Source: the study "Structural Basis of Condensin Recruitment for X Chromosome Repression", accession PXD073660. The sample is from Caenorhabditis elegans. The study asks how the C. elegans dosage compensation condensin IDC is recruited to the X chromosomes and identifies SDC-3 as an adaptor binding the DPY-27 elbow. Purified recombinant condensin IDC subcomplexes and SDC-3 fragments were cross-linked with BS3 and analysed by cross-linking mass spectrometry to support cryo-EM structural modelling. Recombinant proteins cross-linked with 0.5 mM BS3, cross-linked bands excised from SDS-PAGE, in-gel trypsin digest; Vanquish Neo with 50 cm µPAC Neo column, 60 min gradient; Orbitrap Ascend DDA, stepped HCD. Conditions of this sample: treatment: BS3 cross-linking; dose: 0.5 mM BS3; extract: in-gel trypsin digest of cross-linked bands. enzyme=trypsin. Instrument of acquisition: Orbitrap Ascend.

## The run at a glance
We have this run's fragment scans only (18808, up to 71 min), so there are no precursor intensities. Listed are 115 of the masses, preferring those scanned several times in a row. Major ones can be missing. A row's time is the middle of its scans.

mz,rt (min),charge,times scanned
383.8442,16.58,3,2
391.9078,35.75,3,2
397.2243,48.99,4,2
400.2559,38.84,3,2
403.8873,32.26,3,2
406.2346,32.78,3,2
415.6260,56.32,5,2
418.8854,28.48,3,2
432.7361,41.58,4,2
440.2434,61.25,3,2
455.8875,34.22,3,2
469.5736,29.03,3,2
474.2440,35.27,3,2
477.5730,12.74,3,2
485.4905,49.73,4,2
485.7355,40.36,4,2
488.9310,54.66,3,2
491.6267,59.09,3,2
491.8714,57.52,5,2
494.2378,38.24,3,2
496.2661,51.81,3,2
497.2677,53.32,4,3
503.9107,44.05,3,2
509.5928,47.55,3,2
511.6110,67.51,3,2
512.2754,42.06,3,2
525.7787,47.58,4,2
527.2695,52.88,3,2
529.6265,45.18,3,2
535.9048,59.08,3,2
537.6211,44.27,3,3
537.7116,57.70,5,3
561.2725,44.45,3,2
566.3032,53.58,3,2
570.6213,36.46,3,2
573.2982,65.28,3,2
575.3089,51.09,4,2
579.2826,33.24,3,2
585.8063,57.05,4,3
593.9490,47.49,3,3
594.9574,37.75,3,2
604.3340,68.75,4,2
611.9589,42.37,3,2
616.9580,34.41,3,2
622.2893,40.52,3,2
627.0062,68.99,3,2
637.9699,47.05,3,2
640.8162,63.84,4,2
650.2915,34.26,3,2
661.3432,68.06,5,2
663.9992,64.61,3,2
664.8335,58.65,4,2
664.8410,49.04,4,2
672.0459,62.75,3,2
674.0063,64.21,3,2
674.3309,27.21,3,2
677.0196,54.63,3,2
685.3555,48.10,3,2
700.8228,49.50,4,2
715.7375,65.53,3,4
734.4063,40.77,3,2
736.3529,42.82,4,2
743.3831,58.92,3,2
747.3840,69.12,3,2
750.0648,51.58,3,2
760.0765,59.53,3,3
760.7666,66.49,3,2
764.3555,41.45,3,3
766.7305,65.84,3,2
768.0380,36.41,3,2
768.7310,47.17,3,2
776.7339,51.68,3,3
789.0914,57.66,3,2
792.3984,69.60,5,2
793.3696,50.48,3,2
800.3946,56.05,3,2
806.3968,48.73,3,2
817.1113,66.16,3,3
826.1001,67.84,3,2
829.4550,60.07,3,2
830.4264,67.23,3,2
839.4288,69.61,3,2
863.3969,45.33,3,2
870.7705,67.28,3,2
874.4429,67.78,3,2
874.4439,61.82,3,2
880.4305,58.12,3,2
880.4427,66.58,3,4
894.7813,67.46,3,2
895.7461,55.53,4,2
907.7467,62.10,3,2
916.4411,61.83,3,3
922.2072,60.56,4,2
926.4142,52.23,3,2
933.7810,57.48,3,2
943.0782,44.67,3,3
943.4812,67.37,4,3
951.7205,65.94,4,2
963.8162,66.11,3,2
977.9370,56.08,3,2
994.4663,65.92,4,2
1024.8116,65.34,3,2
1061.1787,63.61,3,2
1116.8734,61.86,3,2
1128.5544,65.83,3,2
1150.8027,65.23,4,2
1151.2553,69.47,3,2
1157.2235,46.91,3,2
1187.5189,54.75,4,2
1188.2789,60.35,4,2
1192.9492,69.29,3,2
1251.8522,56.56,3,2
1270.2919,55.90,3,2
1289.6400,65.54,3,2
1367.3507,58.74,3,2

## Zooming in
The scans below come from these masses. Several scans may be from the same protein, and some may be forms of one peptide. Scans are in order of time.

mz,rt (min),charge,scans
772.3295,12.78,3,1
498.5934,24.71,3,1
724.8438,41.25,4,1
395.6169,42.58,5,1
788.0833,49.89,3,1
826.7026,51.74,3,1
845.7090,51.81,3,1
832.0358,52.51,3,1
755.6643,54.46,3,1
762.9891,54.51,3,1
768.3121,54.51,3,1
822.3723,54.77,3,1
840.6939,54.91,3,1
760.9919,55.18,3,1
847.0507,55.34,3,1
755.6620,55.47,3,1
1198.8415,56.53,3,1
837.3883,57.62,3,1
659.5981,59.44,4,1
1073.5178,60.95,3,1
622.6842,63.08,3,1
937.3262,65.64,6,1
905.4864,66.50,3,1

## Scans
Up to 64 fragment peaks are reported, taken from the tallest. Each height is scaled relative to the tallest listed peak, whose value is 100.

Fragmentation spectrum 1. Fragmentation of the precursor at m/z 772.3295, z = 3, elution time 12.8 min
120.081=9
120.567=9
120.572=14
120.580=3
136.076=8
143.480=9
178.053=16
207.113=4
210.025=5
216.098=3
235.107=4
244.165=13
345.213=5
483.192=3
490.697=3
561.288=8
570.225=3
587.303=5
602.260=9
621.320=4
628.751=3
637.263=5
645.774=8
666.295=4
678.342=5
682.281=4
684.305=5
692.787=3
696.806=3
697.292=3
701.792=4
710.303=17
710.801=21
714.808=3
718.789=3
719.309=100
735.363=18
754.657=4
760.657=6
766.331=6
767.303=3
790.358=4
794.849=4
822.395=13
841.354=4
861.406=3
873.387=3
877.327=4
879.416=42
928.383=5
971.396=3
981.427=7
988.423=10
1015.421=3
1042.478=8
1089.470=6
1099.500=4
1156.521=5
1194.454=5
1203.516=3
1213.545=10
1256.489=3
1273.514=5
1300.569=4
Hits:
- HSSGGGSR[Deamidated]GGSSSGGGYGSGGGGSSSVK (prob. 0.90)
Protein: Keratin, type II cytoskeletal 2 epidermal (KRT2, P35908, Homo sapiens) (or a close relative), a common contaminant
Ions assigned: {"imm. Y": 136.076, "b6": 483.192, "b7": 570.225, "y7": 621.320, "b16-NH3²⁺": 628.751, "b16²⁺": 637.263, "y8": 678.342, "b17²⁺": 718.789, "y9": 735.363, "y19²⁺": 766.331, "b9-NH3": 767.303, "y20²⁺": 794.849, "y10": 822.395, "b10": 841.354, "y11-H2O": 861.406, "y21²⁺": 873.387, "y11": 879.416, "b11": 928.383, "b12": 1015.421, "y12": 1042.478, "y27²⁺": 1089.470, "y13": 1099.500, "y14": 1156.521, "y15": 1213.545, "b16-NH3": 1256.489, "b16": 1273.514, "y16": 1300.569}

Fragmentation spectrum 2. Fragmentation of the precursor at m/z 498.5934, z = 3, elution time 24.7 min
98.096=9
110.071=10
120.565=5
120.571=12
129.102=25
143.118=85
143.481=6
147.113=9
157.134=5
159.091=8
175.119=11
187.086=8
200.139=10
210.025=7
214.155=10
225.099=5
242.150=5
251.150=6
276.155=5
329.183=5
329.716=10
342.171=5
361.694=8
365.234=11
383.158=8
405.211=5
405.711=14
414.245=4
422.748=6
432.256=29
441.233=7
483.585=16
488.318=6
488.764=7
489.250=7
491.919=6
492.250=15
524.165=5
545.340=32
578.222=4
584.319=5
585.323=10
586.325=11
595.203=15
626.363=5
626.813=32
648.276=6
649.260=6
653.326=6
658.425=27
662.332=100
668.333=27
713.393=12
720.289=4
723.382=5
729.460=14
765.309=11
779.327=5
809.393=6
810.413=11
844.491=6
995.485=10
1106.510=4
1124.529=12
Hits:
- VENAISC[Trioxidation]AIWIVK (prob. 0.35)
Protein: P granule abnormality protein 2 (pgl-2, P34266), if the peptide is right
Ions assigned: {"y1-H2O": 129.102, "y1": 147.113, "imm. W": 159.091, "y5²⁺": 329.716, "y6²⁺": 365.234, "y4": 545.340, "y5": 658.425, "y6": 729.460, "b7": 765.309}

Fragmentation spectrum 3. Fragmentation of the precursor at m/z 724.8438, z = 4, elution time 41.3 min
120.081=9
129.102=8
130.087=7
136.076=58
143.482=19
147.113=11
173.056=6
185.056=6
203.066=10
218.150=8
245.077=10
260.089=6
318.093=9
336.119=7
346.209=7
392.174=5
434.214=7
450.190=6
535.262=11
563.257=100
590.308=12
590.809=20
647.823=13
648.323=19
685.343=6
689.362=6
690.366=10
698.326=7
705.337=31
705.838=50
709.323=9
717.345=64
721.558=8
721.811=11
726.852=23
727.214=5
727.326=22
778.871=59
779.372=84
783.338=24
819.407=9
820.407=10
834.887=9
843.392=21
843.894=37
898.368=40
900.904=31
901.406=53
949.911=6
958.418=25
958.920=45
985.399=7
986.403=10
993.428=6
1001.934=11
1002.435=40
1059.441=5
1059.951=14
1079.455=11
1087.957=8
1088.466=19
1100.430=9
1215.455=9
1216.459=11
Hits: none found
Part of the spectrum fits: RYGGEYGDSDDEFDDSFDRQSIQAK, 4+, precursor 725.81. Ions: y1 147.113, y2 218.150, y3 346.209, b4 434.214, b5 563.257, b7 783.338, b8 898.368, b9 985.399, b10 1100.430, b11 1215.455

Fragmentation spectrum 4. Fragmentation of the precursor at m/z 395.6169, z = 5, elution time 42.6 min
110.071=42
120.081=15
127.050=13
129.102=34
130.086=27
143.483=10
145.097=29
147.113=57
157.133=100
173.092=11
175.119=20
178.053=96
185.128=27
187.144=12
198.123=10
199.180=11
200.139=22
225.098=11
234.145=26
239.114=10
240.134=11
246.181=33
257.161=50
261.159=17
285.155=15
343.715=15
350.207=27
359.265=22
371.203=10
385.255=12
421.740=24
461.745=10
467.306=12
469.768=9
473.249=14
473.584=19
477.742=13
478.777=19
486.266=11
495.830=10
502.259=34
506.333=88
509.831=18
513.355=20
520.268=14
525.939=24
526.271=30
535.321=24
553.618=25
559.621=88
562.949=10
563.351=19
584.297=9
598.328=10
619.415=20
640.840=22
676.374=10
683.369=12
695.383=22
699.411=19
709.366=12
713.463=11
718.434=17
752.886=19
Hits:
- LALTASHINQMVPNIHSK (prob. 0.75)
Ions assigned: {"imm. H": 110.071, "y1-H2O": 129.102, "y1-NH3": 130.086, "y1": 147.113, "a2": 157.133, "b2": 185.128, "y2": 234.145, "y3": 371.203, "y12³⁺": 473.249, "y12³⁺ 13C": 473.584, "y13³⁺": 502.259, "y14³⁺": 525.939, "y14³⁺ 13C": 526.271, "y15³⁺": 559.621, "y10²⁺": 584.297, "y5": 598.328, "y11²⁺": 640.840, "b7-H2O": 676.374, "y6": 695.383, "y12²⁺": 709.366, "y13²⁺": 752.886}

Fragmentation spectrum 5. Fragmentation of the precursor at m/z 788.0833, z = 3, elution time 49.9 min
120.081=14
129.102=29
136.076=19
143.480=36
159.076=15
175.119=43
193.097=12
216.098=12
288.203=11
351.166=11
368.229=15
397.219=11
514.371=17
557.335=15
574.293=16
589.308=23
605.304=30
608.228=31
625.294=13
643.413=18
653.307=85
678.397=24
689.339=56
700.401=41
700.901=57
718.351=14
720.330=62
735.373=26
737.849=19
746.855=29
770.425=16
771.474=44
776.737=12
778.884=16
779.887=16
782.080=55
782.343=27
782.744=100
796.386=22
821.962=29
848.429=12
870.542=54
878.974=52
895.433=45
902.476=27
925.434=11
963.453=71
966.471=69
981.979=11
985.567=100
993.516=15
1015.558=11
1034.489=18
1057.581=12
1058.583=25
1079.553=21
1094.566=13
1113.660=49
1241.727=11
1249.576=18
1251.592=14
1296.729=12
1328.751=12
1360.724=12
Hits: unknown

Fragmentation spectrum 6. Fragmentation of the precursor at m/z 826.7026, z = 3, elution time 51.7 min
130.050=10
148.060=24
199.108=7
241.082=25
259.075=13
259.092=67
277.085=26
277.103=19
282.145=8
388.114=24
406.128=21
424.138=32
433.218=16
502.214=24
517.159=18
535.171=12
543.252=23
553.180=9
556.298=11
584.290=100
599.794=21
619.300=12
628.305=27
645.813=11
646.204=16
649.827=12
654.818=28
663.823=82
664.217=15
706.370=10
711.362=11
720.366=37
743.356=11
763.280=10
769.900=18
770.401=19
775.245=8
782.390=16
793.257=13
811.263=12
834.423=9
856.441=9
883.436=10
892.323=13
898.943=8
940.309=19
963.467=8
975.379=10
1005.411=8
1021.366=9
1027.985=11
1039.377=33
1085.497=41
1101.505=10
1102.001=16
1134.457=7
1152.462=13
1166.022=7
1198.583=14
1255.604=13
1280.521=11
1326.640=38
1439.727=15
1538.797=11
Hits:
- GRGAGGQPTTSDLGAIVEEEEM[Oxidation]EE (prob. 0.99)
Protein: Condensin complex subunit dpy-26 (dpy-26, G5EGE9)
Ions assigned: {"y1-H2O": 130.050, "y1": 148.060, "internal-PT": 199.108, "internal-EM[Oxidation]-H2O": 259.075, "y2-H2O": 259.092, "internal-EM[Oxidation]": 277.085, "y2": 277.103, "y3-H2O": 406.128, "y3": 424.138, "b10-H2O²⁺": 433.218, "internal-PTTSD": 502.214, "y4-H2O": 535.171, "b12²⁺": 543.252, "y4": 553.180, "a7": 556.298, "b7": 584.290, "b13²⁺": 599.794, "b14-H2O²⁺": 619.300, "b14²⁺": 628.305, "b15-H2O²⁺": 654.818, "b15²⁺": 663.823, "y5-H2O": 664.217, "b16-H2O²⁺": 711.362, "b16²⁺": 720.366, "b17²⁺": 769.900, "b17²⁺ 13C": 770.401, "b9": 782.390, "y6-H2O": 793.257, "y6": 811.263, "b18²⁺": 834.423, "b10": 883.436, "b19²⁺": 898.943, "y7": 940.309, "b20²⁺": 963.467, "y8-CH4SO": 975.379, "y8-H2O": 1021.366, "b21²⁺": 1027.985, "y8": 1039.377, "b12": 1085.497, "b22²⁺": 1101.505, "b22²⁺ 13C": 1102.001, "y9-H2O": 1134.457, "y9": 1152.462, "b23²⁺": 1166.022, "b13": 1198.583, "b14": 1255.604, "y11": 1280.521, "b15": 1326.640, "b16": 1439.727, "b17": 1538.797}

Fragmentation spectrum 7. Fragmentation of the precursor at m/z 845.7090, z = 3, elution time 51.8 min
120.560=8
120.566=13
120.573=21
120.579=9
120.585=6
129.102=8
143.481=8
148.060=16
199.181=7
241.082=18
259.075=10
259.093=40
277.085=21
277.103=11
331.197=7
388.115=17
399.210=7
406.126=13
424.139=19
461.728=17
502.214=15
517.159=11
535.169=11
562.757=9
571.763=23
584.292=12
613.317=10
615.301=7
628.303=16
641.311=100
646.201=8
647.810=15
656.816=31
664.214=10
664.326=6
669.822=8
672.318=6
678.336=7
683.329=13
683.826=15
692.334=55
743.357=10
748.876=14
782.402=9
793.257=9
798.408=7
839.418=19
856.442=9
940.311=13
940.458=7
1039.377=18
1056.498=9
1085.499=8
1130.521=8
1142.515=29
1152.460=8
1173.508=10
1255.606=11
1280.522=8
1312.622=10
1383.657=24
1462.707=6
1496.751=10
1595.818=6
Hits:
- [Carbamidomethyl]-GRGAGGQPTTSDLGAIVEEEEM[Oxidation]EE (prob. 0.40)
Protein: Condensin complex subunit dpy-26 (dpy-26, G5EGE9), if the peptide is right
Ions assigned: {"y1": 148.060, "internal-EM[Oxidation]-H2O": 259.075, "y2-H2O": 259.093, "internal-EM[Oxidation]": 277.085, "y2": 277.103, "b4": 399.210, "y3-H2O": 406.126, "y3": 424.139, "b10-H2O²⁺": 461.728, "internal-PTTSD": 502.214, "y4-H2O": 535.169, "b12-H2O²⁺": 562.757, "b12²⁺": 571.763, "a7": 613.317, "internal-PTTSDL": 615.301, "b13²⁺": 628.303, "b7": 641.311, "b14-H2O²⁺": 647.810, "b14²⁺": 656.816, "y5-H2O": 664.214, "b15-H2O²⁺": 683.329, "b15-NH3²⁺": 683.826, "b15²⁺": 692.334, "b16²⁺": 748.876, "y6-H2O": 793.257, "b17²⁺": 798.408, "b9": 839.418, "y7": 940.311, "b10": 940.458, "y8": 1039.377, "b21²⁺": 1056.498, "b12": 1142.515, "y9": 1152.460, "b13": 1255.606, "y11": 1280.522, "b14": 1312.622, "b15": 1383.657, "b16": 1496.751, "b17": 1595.818}

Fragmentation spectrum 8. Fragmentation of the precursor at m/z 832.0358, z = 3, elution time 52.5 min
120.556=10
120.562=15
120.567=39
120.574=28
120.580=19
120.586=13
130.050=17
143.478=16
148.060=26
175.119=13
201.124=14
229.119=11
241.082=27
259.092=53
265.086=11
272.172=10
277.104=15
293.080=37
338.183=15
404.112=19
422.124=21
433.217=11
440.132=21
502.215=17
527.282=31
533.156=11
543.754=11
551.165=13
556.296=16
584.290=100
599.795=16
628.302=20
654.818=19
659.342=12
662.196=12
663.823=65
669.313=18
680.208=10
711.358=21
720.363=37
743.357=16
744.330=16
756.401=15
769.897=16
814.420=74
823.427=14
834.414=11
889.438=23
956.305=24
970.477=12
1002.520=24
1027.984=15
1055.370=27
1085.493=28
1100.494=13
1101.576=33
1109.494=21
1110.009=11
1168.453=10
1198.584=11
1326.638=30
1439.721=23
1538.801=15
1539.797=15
Against scan 6, the neutral mass is about 16.00 Da heavier. Shared peaks include scan 6's b16, b16²⁺, b17, b17²⁺, b18²⁺, b21²⁺, y1 and y2. Shifted by that mass, divided by the ion's charge: that scan's b22²⁺ to 1109.494, y3 to 440.132, y7 to 956.305, y8 to 1055.370, y9 to 1168.453.
Hits:
- GRGAGGQPTTSDLGAIVEEEEM[Dioxidation]EE (prob. 0.90)
Protein: Condensin complex subunit dpy-26 (dpy-26, G5EGE9)
Ions assigned: {"y1-H2O": 130.050, "y1": 148.060, "internal-DL-CO": 201.124, "internal-DL": 229.119, "y2-H2O": 259.092, "internal-EM[Dioxidation]-CO": 265.086, "y2": 277.104, "internal-EM[Dioxidation]": 293.080, "y3-H2O": 422.124, "b10-H2O²⁺": 433.217, "y3": 440.132, "internal-PTTSD": 502.215, "y4-H2O": 551.165, "a7": 556.296, "b7": 584.290, "b13²⁺": 599.795, "b14²⁺": 628.302, "b15-H2O²⁺": 654.818, "b15²⁺": 663.823, "y5-H2O": 680.208, "b16-H2O²⁺": 711.358, "b16²⁺": 720.363, "b17²⁺": 769.897, "b18²⁺": 834.414, "y7": 956.305, "b11": 970.477, "b21²⁺": 1027.984, "y8": 1055.370, "b12": 1085.493, "b22-H2O²⁺": 1100.494, "b22²⁺": 1109.494, "y9": 1168.453, "b13": 1198.584, "b15": 1326.638, "b16": 1439.721, "b17": 1538.801, "b17 13C": 1539.797}

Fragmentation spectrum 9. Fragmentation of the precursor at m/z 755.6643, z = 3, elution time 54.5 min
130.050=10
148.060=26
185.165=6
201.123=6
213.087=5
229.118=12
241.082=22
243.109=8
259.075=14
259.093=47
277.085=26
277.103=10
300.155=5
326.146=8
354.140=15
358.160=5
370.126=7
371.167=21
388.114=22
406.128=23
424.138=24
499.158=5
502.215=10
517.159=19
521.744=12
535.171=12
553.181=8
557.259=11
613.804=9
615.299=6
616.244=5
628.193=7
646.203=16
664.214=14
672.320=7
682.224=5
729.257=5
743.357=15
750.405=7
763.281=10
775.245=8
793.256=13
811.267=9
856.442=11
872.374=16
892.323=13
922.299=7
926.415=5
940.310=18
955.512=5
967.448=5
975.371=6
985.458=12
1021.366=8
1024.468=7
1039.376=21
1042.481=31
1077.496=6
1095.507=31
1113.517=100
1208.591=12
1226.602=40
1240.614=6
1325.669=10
Against scan 6, the neutral mass is about 213.11 Da lighter. Recurring here: scan 6's y1, y2, y3, y4, y6, y7 and y8. Shifted by that mass: scan 6's b7 to 371.167 (b5 here), b12 to 872.374 (b10 here), b13 to 985.458 (b11 here), b14 to 1042.481 (b12 here), b15 to 1113.517 (b13 here).
Hits:
- GAGGQPTTSDLGAIVEEEEM[Oxidation]EE (prob. 0.99)
Protein: Condensin complex subunit dpy-26 (dpy-26, G5EGE9)
Ions assigned: {"y1-H2O": 130.050, "y1": 148.060, "internal-DL-CO": 201.123, "internal-DL": 229.118, "b4": 243.109, "internal-EM[Oxidation]-H2O": 259.075, "y2-H2O": 259.093, "internal-EM[Oxidation]": 277.085, "y2": 277.103, "internal-PTT": 300.155, "b5-NH3": 354.140, "internal-VEE": 358.160, "b5": 371.167, "y3-H2O": 406.128, "y3": 424.138, "internal-PTTSD": 502.215, "y4-H2O": 535.171, "y4": 553.181, "internal-PTTSDL": 615.299, "y5-H2O": 664.214, "y5": 682.224, "y6-H2O": 793.256, "y6": 811.267, "b10": 872.374, "y7-H2O": 922.299, "y7": 940.310, "b11-H2O": 967.448, "b11": 985.458, "y8-H2O": 1021.366, "b12-H2O": 1024.468, "y8": 1039.376, "b12": 1042.481, "b13-H2O": 1095.507, "b13": 1113.517, "b14-H2O": 1208.591, "b14": 1226.602, "b15": 1325.669}

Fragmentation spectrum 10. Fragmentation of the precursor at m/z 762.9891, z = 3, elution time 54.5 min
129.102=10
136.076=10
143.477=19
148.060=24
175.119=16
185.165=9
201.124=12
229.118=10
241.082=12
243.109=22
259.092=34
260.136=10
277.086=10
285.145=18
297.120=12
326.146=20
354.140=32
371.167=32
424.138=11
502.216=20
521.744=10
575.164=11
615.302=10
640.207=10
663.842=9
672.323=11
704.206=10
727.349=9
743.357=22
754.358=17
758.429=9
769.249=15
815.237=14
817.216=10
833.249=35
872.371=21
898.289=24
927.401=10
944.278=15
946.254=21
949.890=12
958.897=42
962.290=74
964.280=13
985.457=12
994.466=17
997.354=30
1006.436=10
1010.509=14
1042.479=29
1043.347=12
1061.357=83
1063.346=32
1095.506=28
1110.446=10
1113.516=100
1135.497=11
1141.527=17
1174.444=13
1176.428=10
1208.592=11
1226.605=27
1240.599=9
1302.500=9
Compared with scan 9, the neutral mass is about 21.97 Da heavier. Shared peaks include scan 9's b5, b10, b11, b12, b13, b14, y1 and y3. Moved by the same mass: scan 9's y4 to 575.164, y5 to 704.206, y6 to 833.249, y7 to 962.290, y8 to 1061.357.
Hits:
- GAGGQPTTSDLGAIVEEEEM[Oxidation]EE, carrying a sodium ion in place of a proton (+21.982 Da) at an undetermined site (prob. 0.90)
Protein: Condensin complex subunit dpy-26 (dpy-26, G5EGE9)
Ions assigned: {"y1": 148.060, "internal-DL-CO": 201.124, "internal-DL": 229.118, "b4": 243.109, "y2-H2O": 259.092, "internal-M[Oxidation]E": 277.086, "b5-NH3": 354.140, "b5": 371.167, "y3": 424.138, "internal-PTTSD": 502.216, "y4": 575.164, "internal-PTTSDL": 615.302, "y5-CH4SO": 640.207, "y5": 704.206, "y6-CH4SO": 769.249, "y6-H2O": 815.237, "y6": 833.249, "b10": 872.371, "y7-CH4SO": 898.289, "y7-H2O": 944.278, "y7": 962.290, "b11": 985.457, "y8-CH4SO": 997.354, "b12": 1042.479, "y8-H2O": 1043.347, "y8": 1061.357, "b13-H2O": 1095.506, "y9-CH4SO": 1110.446, "b13": 1113.516, "y9": 1174.444, "b14-H2O": 1208.592, "b14": 1226.605, "y11": 1302.500}

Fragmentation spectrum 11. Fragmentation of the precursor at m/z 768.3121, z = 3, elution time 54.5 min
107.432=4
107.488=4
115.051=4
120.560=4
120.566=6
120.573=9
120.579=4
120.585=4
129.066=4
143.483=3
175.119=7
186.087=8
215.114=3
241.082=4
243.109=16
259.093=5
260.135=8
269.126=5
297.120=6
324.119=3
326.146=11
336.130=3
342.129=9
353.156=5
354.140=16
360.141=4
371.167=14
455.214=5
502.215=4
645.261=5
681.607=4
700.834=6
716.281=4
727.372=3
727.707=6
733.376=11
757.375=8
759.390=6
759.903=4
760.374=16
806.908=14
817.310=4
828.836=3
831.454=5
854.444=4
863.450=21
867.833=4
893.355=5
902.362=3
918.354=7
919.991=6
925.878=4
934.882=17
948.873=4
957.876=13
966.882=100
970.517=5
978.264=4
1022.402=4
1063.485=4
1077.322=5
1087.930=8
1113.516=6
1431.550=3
Hits:
- GAGGQPTTSDLGAIVEEEEM[Oxidation]EE, carrying a calcium ion in place of two protons (+37.947 Da) at an undetermined site (prob. 0.40)
Protein: Condensin complex subunit dpy-26 (dpy-26, G5EGE9), if the peptide is right
Ions assigned: {"b2": 129.066, "b3": 186.087, "a4": 215.114, "b4": 243.109, "y2-H2O": 259.093, "b5-H2O": 353.156, "b5-NH3": 354.140, "y3-CH4SO": 360.141, "b5": 371.167, "y7": 978.264, "y8": 1077.322, "b13": 1113.516, "y12": 1431.550}

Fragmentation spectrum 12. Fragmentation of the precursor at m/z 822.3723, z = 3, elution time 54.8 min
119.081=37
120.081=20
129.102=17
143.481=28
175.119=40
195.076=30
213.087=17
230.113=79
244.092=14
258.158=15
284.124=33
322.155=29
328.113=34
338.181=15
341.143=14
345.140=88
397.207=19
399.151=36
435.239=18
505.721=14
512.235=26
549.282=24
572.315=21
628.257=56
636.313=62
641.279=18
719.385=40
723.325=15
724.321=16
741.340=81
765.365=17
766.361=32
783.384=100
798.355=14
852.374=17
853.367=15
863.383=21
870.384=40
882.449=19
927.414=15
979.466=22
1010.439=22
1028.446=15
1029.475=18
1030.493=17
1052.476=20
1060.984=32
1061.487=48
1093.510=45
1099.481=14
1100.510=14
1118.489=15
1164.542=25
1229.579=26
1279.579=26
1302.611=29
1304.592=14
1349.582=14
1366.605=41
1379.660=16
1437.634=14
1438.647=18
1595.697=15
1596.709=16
Hits:
- TQDPDAIEGTASDANN[Ammonia-loss]VFSNLM[Oxidation]R (prob. 0.35)
Protein: Condensin complex subunit dpy-26 (dpy-26, G5EGE9), if the peptide is right
Ions assigned: {"imm. F": 120.081, "y1": 175.119, "b2-NH3": 213.087, "b2": 230.113, "internal-QD": 244.092, "y2-CH4SO": 258.158, "internal-PDA": 284.124, "y2": 322.155, "b3-NH3": 328.113, "internal-QDP": 341.143, "b3": 345.140, "internal-PDAI": 397.207, "internal-DPDA": 399.151, "y3": 435.239, "y4": 549.282, "y5-CH4SO": 572.315, "b6": 628.257, "y5": 636.313, "y6-CH4SO": 719.385, "b7-H2O": 723.325, "b7-NH3": 724.321, "b7": 741.340, "y6-H2O": 765.365, "y6-NH3": 766.361, "y6": 783.384, "y15²⁺": 798.355, "b8-H2O": 852.374, "b8": 870.384, "y7": 882.449, "b9": 927.414, "y8": 979.466, "b10-H2O": 1010.439, "b10": 1028.446, "y20-NH3²⁺": 1052.476, "y20²⁺": 1060.984, "y20²⁺ 13C": 1061.487, "y9": 1093.510, "b11": 1099.481, "y21²⁺": 1118.489, "y10": 1164.542, "y11": 1279.579, "y12-CH4SO": 1302.611, "y12-NH3": 1349.582, "y12": 1366.605, "y13": 1437.634, "y13 13C": 1438.647, "y15": 1595.697, "y15 13C": 1596.709}

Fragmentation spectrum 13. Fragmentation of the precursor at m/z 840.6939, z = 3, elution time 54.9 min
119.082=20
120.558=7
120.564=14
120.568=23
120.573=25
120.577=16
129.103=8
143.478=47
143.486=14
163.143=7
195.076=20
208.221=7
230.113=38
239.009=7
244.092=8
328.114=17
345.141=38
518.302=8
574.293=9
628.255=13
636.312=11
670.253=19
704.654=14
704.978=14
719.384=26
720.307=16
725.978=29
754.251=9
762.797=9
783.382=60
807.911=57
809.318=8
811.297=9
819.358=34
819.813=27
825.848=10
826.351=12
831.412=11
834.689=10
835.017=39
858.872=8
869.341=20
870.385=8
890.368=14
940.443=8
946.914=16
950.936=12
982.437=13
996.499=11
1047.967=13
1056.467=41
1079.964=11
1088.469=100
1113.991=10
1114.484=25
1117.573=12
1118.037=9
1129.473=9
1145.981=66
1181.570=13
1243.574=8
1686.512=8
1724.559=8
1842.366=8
Hits:
- TQDPDAIEGTASDANNVFSNLM[Oxidation]R with a potassium ion in place of a proton (+37.956 Da); the site is not settled (prob. 0.40)
Protein: Condensin complex subunit dpy-26 (dpy-26, G5EGE9), if the peptide is right
Ions assigned: {"b2": 230.113, "b3-NH3": 328.114, "b3": 345.141, "b6": 628.255, "y5": 636.312, "y6-CH4SO": 719.384, "y20³⁺": 725.978, "y6": 783.382, "p-CH4SO³⁺": 819.358, "y15²⁺": 825.848, "y15²⁺ 13C": 826.351, "p-H2O³⁺": 834.689, "p-NH3³⁺": 835.017, "b8": 870.385, "y16²⁺": 890.368, "y17²⁺": 946.914, "y18²⁺": 982.437, "y8": 996.499, "y20-CH4SO²⁺": 1056.467, "y20-NH3²⁺": 1079.964, "y20²⁺": 1088.469, "y21-CH4SO²⁺": 1113.991, "y21-CH4SO²⁺ 13C": 1114.484, "y10-CH4SO": 1117.573, "y21²⁺": 1145.981, "y10": 1181.570}

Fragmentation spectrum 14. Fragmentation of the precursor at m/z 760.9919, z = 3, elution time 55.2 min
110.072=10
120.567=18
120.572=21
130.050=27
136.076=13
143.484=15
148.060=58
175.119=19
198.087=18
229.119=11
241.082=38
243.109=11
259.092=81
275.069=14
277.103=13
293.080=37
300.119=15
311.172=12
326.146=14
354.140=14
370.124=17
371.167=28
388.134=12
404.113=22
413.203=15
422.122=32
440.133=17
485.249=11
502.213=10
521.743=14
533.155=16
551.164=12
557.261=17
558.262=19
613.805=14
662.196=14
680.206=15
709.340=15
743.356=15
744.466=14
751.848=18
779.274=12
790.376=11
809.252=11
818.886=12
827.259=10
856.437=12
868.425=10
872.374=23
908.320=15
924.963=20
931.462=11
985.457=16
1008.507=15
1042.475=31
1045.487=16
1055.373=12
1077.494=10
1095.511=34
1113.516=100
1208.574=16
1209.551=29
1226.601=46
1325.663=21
Compared with scan 8, the neutral mass is about 213.13 Da lighter. The peaks in common include scan 8's y1, y2, y3 and y8. Moved by the same mass: that scan's b7 to 371.167 (b5 here), b12 to 872.374 (b10 here), b13 to 985.457 (b11 here), b15 to 1113.516 (b13 here), b16 to 1226.601 (b14 here).
Hits:
- GAGGQPTTSDLGAIVEEEEM[Dioxidation]EE (prob. 0.90)
Protein: Condensin complex subunit dpy-26 (dpy-26, G5EGE9)
Ions assigned: {"y1-H2O": 130.050, "y1": 148.060, "internal-DL": 229.119, "b4": 243.109, "y2-H2O": 259.092, "internal-EM[Dioxidation]-H2O": 275.069, "y2": 277.103, "internal-EM[Dioxidation]": 293.080, "b5-NH3": 354.140, "internal-EEE-H2O": 370.124, "b5": 371.167, "internal-EEE": 388.134, "y3-H2O": 422.122, "y3": 440.133, "internal-PTTSD": 502.213, "y4-H2O": 551.164, "y5-H2O": 680.206, "y6-H2O": 809.252, "y6": 827.259, "b10": 872.374, "b11": 985.457, "b12": 1042.475, "y8": 1055.373, "b13-H2O": 1095.511, "b13": 1113.516, "b14": 1226.601, "b15": 1325.663}

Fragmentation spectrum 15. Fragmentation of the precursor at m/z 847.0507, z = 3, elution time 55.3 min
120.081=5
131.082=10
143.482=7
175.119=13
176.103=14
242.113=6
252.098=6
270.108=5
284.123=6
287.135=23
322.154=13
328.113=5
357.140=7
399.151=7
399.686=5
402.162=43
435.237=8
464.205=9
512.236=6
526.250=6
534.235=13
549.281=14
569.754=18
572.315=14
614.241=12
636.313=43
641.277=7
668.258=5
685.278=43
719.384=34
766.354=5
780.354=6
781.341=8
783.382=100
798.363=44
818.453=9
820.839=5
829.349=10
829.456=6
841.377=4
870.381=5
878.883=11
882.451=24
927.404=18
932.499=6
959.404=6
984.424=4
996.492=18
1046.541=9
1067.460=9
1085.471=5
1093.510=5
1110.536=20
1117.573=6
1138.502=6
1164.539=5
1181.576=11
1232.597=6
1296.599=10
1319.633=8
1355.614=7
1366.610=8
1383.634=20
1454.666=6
Hits:
- [Carbamidomethyl]-TQDPDAIEGTASDANNVFSNLM[Oxidation]R (prob. 0.60)
Protein: Condensin complex subunit dpy-26 (dpy-26, G5EGE9), if the peptide is right
Ions assigned: {"imm. F": 120.081, "a1": 131.082, "y1": 175.119, "b2-NH3": 270.108, "internal-PDA": 284.123, "b2": 287.135, "y2": 322.154, "internal-DPD": 328.113, "internal-DPDA": 399.151, "b3": 402.162, "y3": 435.237, "internal-PDAIE": 526.250, "y4": 549.281, "y5-CH4SO": 572.315, "b5": 614.241, "y5": 636.313, "b6-NH3": 668.258, "b6": 685.278, "y6-CH4SO": 719.384, "y6-NH3": 766.354, "b7-H2O": 780.354, "b7-NH3": 781.341, "y6": 783.382, "b7": 798.363, "y7-CH4SO": 818.453, "p-NH3³⁺": 841.377, "y7": 882.451, "b8": 927.404, "y8-CH4SO": 932.499, "b9": 984.424, "y8": 996.492, "y9-CH4SO": 1046.541, "b10-H2O": 1067.460, "b10": 1085.471, "y9-NH3": 1093.510, "y9": 1110.536, "y10-CH4SO": 1117.573, "b11-H2O": 1138.502, "y10-NH3": 1164.539, "y10": 1181.576, "y11-CH4SO": 1232.597, "y11": 1296.599, "y12-CH4SO": 1319.633, "y12-NH3": 1366.610, "y12": 1383.634, "y13": 1454.666}

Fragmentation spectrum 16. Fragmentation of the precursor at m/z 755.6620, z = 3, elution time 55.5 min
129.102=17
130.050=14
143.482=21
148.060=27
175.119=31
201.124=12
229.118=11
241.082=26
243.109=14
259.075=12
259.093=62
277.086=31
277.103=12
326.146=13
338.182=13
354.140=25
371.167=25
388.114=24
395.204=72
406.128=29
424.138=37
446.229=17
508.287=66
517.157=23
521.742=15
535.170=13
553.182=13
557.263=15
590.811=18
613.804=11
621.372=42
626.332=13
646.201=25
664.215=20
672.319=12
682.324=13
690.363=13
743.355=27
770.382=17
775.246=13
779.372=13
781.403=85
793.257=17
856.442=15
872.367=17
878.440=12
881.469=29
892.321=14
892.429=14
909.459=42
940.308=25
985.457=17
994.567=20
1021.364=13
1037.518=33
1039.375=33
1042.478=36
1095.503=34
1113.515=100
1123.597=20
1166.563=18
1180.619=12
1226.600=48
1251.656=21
Same precursor as scan 9. Shared peaks include that scan's b13, b14, y1, y2, y3, y4, y7 and y8.
Hits:
- GAGGQPTTSDLGAIVEEEEM[Oxidation]EE (prob. 0.99)
Protein: Condensin complex subunit dpy-26 (dpy-26, G5EGE9)
Ions assigned: {"y1-H2O": 130.050, "y1": 148.060, "b4": 243.109, "y2-H2O": 259.093, "y2": 277.103, "b5-NH3": 354.140, "b5": 371.167, "y3-H2O": 406.128, "y3": 424.138, "y4-H2O": 535.170, "y4": 553.182, "y5-H2O": 664.215, "y6-H2O": 793.257, "b10": 872.367, "y7": 940.308, "b11": 985.457, "y8-H2O": 1021.364, "y8": 1039.375, "b12": 1042.478, "b13-H2O": 1095.503, "b13": 1113.515, "b14": 1226.600}

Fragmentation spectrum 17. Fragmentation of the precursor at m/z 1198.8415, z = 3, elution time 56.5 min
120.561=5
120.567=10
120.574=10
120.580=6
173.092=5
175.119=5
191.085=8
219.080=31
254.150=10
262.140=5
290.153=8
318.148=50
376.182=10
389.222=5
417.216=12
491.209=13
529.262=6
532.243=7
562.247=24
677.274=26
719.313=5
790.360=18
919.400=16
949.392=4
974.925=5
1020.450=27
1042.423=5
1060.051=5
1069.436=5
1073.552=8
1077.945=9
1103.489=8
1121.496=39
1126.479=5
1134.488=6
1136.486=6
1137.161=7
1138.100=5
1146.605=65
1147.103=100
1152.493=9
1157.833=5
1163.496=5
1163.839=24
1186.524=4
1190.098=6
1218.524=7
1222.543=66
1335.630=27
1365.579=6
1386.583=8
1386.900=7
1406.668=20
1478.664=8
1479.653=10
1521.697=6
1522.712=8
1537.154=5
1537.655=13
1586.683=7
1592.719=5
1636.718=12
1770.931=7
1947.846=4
Hits: no peptide assigned

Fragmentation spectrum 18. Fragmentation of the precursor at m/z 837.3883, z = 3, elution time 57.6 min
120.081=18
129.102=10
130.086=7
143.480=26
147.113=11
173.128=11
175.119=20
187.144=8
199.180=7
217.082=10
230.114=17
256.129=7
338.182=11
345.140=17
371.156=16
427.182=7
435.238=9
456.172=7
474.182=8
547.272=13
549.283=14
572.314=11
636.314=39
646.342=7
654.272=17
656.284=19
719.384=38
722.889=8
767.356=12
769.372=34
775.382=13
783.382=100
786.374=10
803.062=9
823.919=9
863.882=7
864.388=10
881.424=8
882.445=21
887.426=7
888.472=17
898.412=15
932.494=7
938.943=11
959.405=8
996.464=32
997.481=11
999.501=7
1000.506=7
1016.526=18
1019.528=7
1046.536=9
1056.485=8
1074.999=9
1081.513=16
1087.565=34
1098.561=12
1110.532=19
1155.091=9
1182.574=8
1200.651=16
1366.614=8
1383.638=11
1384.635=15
Hits:
- [Dimethyl]-TQDPDAIEGTASDANNVFSNLM[Oxidation]R (prob. 0.90)
Protein: Condensin complex subunit dpy-26 (dpy-26, G5EGE9)
Ions assigned: {"imm. F": 120.081, "b1": 130.086, "y1": 175.119, "internal-GTA": 230.114, "internal-ASDA": 345.140, "y3": 435.238, "internal-QDPD": 456.172, "y4": 549.283, "y5-CH4SO": 572.314, "y5": 636.314, "b6": 656.284, "y6-CH4SO": 719.384, "b7": 769.372, "y6": 783.382, "y7": 882.445, "b8": 898.412, "y8-CH4SO": 932.494, "y9-CH4SO": 1046.536, "b10": 1056.485, "y9": 1110.532, "y12-NH3": 1366.614, "y12": 1383.638, "y12 13C": 1384.635}

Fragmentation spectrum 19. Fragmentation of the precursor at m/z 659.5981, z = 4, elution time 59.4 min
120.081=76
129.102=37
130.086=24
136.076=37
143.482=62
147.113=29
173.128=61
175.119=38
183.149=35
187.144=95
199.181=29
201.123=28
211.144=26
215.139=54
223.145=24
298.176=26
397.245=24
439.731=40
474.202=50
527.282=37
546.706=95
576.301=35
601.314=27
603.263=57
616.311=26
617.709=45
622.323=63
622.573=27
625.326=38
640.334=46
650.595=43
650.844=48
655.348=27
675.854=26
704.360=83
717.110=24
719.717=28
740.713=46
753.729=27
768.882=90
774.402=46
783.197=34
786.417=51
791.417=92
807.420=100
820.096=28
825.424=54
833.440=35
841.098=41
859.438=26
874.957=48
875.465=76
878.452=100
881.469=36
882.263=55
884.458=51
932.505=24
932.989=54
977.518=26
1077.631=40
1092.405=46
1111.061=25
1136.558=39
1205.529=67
Hits: unassigned

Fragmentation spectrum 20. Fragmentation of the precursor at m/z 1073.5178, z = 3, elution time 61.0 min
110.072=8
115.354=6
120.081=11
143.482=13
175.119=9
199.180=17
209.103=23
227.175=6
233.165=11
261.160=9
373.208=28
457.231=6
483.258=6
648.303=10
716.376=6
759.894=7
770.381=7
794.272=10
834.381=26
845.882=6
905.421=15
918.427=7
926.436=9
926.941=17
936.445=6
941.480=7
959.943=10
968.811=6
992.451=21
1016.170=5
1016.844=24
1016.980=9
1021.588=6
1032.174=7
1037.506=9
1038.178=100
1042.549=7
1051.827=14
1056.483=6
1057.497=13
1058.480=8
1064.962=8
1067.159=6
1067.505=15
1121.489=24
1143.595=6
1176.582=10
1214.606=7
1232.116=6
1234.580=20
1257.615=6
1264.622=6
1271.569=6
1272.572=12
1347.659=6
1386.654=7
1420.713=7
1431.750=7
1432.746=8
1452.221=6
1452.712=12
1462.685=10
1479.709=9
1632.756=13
Hits:
- IIDDLENKTMADNAVLDIIESAWM[Oxidation]QPEK (prob. 0.40)
Ions assigned: {"a2": 199.180, "b2": 227.175, "y3": 373.208, "b4": 457.231, "y4-H2O": 483.258, "y5": 648.303, "y6-CH4SO": 770.381, "y6": 834.381, "y7": 905.421, "b17²⁺": 936.445, "y8": 992.451, "b9": 1042.549, "y9-CH4SO": 1057.497, "y9": 1121.489, "y10": 1234.580, "y11": 1347.659, "y12": 1462.685}

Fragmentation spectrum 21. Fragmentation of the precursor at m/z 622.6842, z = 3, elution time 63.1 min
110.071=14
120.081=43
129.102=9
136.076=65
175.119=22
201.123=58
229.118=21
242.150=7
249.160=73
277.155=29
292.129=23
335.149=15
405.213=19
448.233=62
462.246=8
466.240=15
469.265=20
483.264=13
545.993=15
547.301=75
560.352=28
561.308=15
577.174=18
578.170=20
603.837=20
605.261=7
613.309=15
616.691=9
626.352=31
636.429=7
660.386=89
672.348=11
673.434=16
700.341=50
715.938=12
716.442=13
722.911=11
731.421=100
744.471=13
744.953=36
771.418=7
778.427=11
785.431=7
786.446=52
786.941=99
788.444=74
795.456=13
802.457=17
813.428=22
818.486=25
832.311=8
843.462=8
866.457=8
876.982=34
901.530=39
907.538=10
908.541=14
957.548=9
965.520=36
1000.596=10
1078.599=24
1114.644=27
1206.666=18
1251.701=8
Hits:
- IYQPLHNVLQLVIC[Carbamidomethyl]R (prob. 0.75)
Ions assigned: {"imm. H": 110.071, "imm. Y": 136.076, "y1": 175.119, "internal-LQ": 242.150, "a2": 249.160, "b2": 277.155, "internal-YQ": 292.129, "y2": 335.149, "b3": 405.213, "y3": 448.233, "internal-PLHN": 462.246, "b8²⁺": 483.264, "y4": 547.301, "b10²⁺": 603.837, "y10²⁺": 626.352, "y5": 660.386, "y12-NH3²⁺": 722.911, "y12²⁺": 731.421, "y6-NH3": 771.418, "y13-NH3²⁺": 786.941, "y6": 788.444, "y13²⁺": 795.456, "b7": 866.457, "y14²⁺": 876.982, "y7": 901.530, "b8": 965.520, "y8": 1000.596, "b9": 1078.599, "y9": 1114.644, "b10": 1206.666, "y10": 1251.701}

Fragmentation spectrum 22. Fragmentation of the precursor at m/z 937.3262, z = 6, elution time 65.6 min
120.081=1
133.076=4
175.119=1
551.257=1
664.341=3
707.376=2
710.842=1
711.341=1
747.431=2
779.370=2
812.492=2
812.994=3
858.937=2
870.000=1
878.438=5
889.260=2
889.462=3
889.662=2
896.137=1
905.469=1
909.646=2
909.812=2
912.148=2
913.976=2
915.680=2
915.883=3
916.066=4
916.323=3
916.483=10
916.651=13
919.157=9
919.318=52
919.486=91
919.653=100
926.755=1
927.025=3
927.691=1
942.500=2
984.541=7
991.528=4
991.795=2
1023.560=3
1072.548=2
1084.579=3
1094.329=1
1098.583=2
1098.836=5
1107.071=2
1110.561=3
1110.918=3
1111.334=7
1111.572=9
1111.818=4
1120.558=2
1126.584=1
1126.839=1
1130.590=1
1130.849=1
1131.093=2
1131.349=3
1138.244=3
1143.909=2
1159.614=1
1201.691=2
Hits: unknown

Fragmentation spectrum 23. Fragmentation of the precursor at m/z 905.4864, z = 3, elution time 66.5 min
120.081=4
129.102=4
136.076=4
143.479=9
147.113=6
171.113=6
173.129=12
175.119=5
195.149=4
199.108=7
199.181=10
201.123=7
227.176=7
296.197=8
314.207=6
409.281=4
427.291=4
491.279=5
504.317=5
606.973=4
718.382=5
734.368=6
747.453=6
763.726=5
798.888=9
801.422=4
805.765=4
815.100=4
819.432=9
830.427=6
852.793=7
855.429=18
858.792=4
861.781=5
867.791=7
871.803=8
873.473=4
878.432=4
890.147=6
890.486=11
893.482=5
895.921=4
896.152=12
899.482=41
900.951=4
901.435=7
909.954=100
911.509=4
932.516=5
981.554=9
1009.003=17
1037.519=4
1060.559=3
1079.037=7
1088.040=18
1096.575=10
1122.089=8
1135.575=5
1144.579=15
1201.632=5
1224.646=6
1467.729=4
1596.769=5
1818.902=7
Hits:
- IISILGTPTKLENEQDAYSHPLFK (prob. 0.40)
Ions assigned: {"imm. F": 120.081, "y1-H2O": 129.102, "imm. Y": 136.076, "y1": 147.113, "internal-LG": 171.113, "internal-IS-CO": 173.129, "internal-TP": 199.108, "a2": 199.181, "internal-IS": 201.123, "b2": 227.176, "b3-H2O": 296.197, "b3": 314.207, "b4-H2O": 409.281, "b4": 427.291, "y4": 504.317, "y23³⁺": 867.791, "p-H2O³⁺": 899.482, "y15-H2O²⁺": 900.951, "y15-NH3²⁺": 901.435, "y15²⁺": 909.954, "y17²⁺": 1009.003, "y19-H2O²⁺": 1079.037, "y19²⁺": 1088.040, "y20-H2O²⁺": 1135.575, "y20²⁺": 1144.579, "y15": 1818.902}

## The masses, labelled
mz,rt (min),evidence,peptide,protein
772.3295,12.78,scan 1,HSSGGGSR[Deamidated]GGSSSGGGYGSGGGGSSSVK,"KRT2 of Homo sapiens (or a close relative), a contaminant"
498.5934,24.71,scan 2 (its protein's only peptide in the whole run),VENAISC[Trioxidation]AIWIVK (only a guess),"pgl-2, if the peptide is right (rests on one peptide)"
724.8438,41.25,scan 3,not assigned,-
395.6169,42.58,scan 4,LALTASHINQMVPNIHSK (uncertain),-
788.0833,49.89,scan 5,not assigned,-
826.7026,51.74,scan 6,GRGAGGQPTTSDLGAIVEEEEM[Oxidation]EE,dpy-26
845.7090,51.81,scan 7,[Carbamidomethyl]-GRGAGGQPTTSDLGAIVEEEEM[Oxidation]EE (only a guess),"dpy-26, if the peptide is right"
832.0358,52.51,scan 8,GRGAGGQPTTSDLGAIVEEEEM[Dioxidation]EE,dpy-26
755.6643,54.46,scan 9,GAGGQPTTSDLGAIVEEEEM[Oxidation]EE,dpy-26
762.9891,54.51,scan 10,GAGGQPTTSDLGAIVEEEEM[Oxidation]EE with a sodium ion in place of a proton (+21.982 Da) (unlocalised),dpy-26
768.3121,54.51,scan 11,GAGGQPTTSDLGAIVEEEEM[Oxidation]EE with a calcium ion in place of two protons (+37.947 Da); the site is not settled (only a guess),"dpy-26, if the peptide is right"
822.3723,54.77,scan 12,TQDPDAIEGTASDANN[Ammonia-loss]VFSNLM[Oxidation]R (only a guess),"dpy-26, if the peptide is right"
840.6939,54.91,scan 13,"TQDPDAIEGTASDANNVFSNLM[Oxidation]R, carrying a potassium ion in place of a proton (+37.956 Da) at an undetermined site (only a guess)","dpy-26, if the peptide is right"
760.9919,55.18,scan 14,GAGGQPTTSDLGAIVEEEEM[Dioxidation]EE,dpy-26
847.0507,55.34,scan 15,[Carbamidomethyl]-TQDPDAIEGTASDANNVFSNLM[Oxidation]R (uncertain),"dpy-26, if the peptide is right"
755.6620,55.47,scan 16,GAGGQPTTSDLGAIVEEEEM[Oxidation]EE,dpy-26
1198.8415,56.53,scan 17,not assigned,-
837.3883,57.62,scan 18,[Dimethyl]-TQDPDAIEGTASDANNVFSNLM[Oxidation]R,dpy-26
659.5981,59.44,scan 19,not assigned,-
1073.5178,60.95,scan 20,IIDDLENKTMADNAVLDIIESAWM[Oxidation]QPEK (only a guess),-
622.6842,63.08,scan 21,IYQPLHNVLQLVIC[Carbamidomethyl]R (uncertain),-
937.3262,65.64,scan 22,not assigned,-
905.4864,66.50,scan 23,IISILGTPTKLENEQDAYSHPLFK (only a guess),-

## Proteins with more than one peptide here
- Scans 6, 8, 9, 10, 14, 16 and 18: 3 peptides of Condensin complex subunit dpy-26 (dpy-26, G5EGE9). These scans cover residues 1208-1230 and 1240-1263 of its 1263 residues. Scans 7, 11, 12, 13 and 15 may belong here too.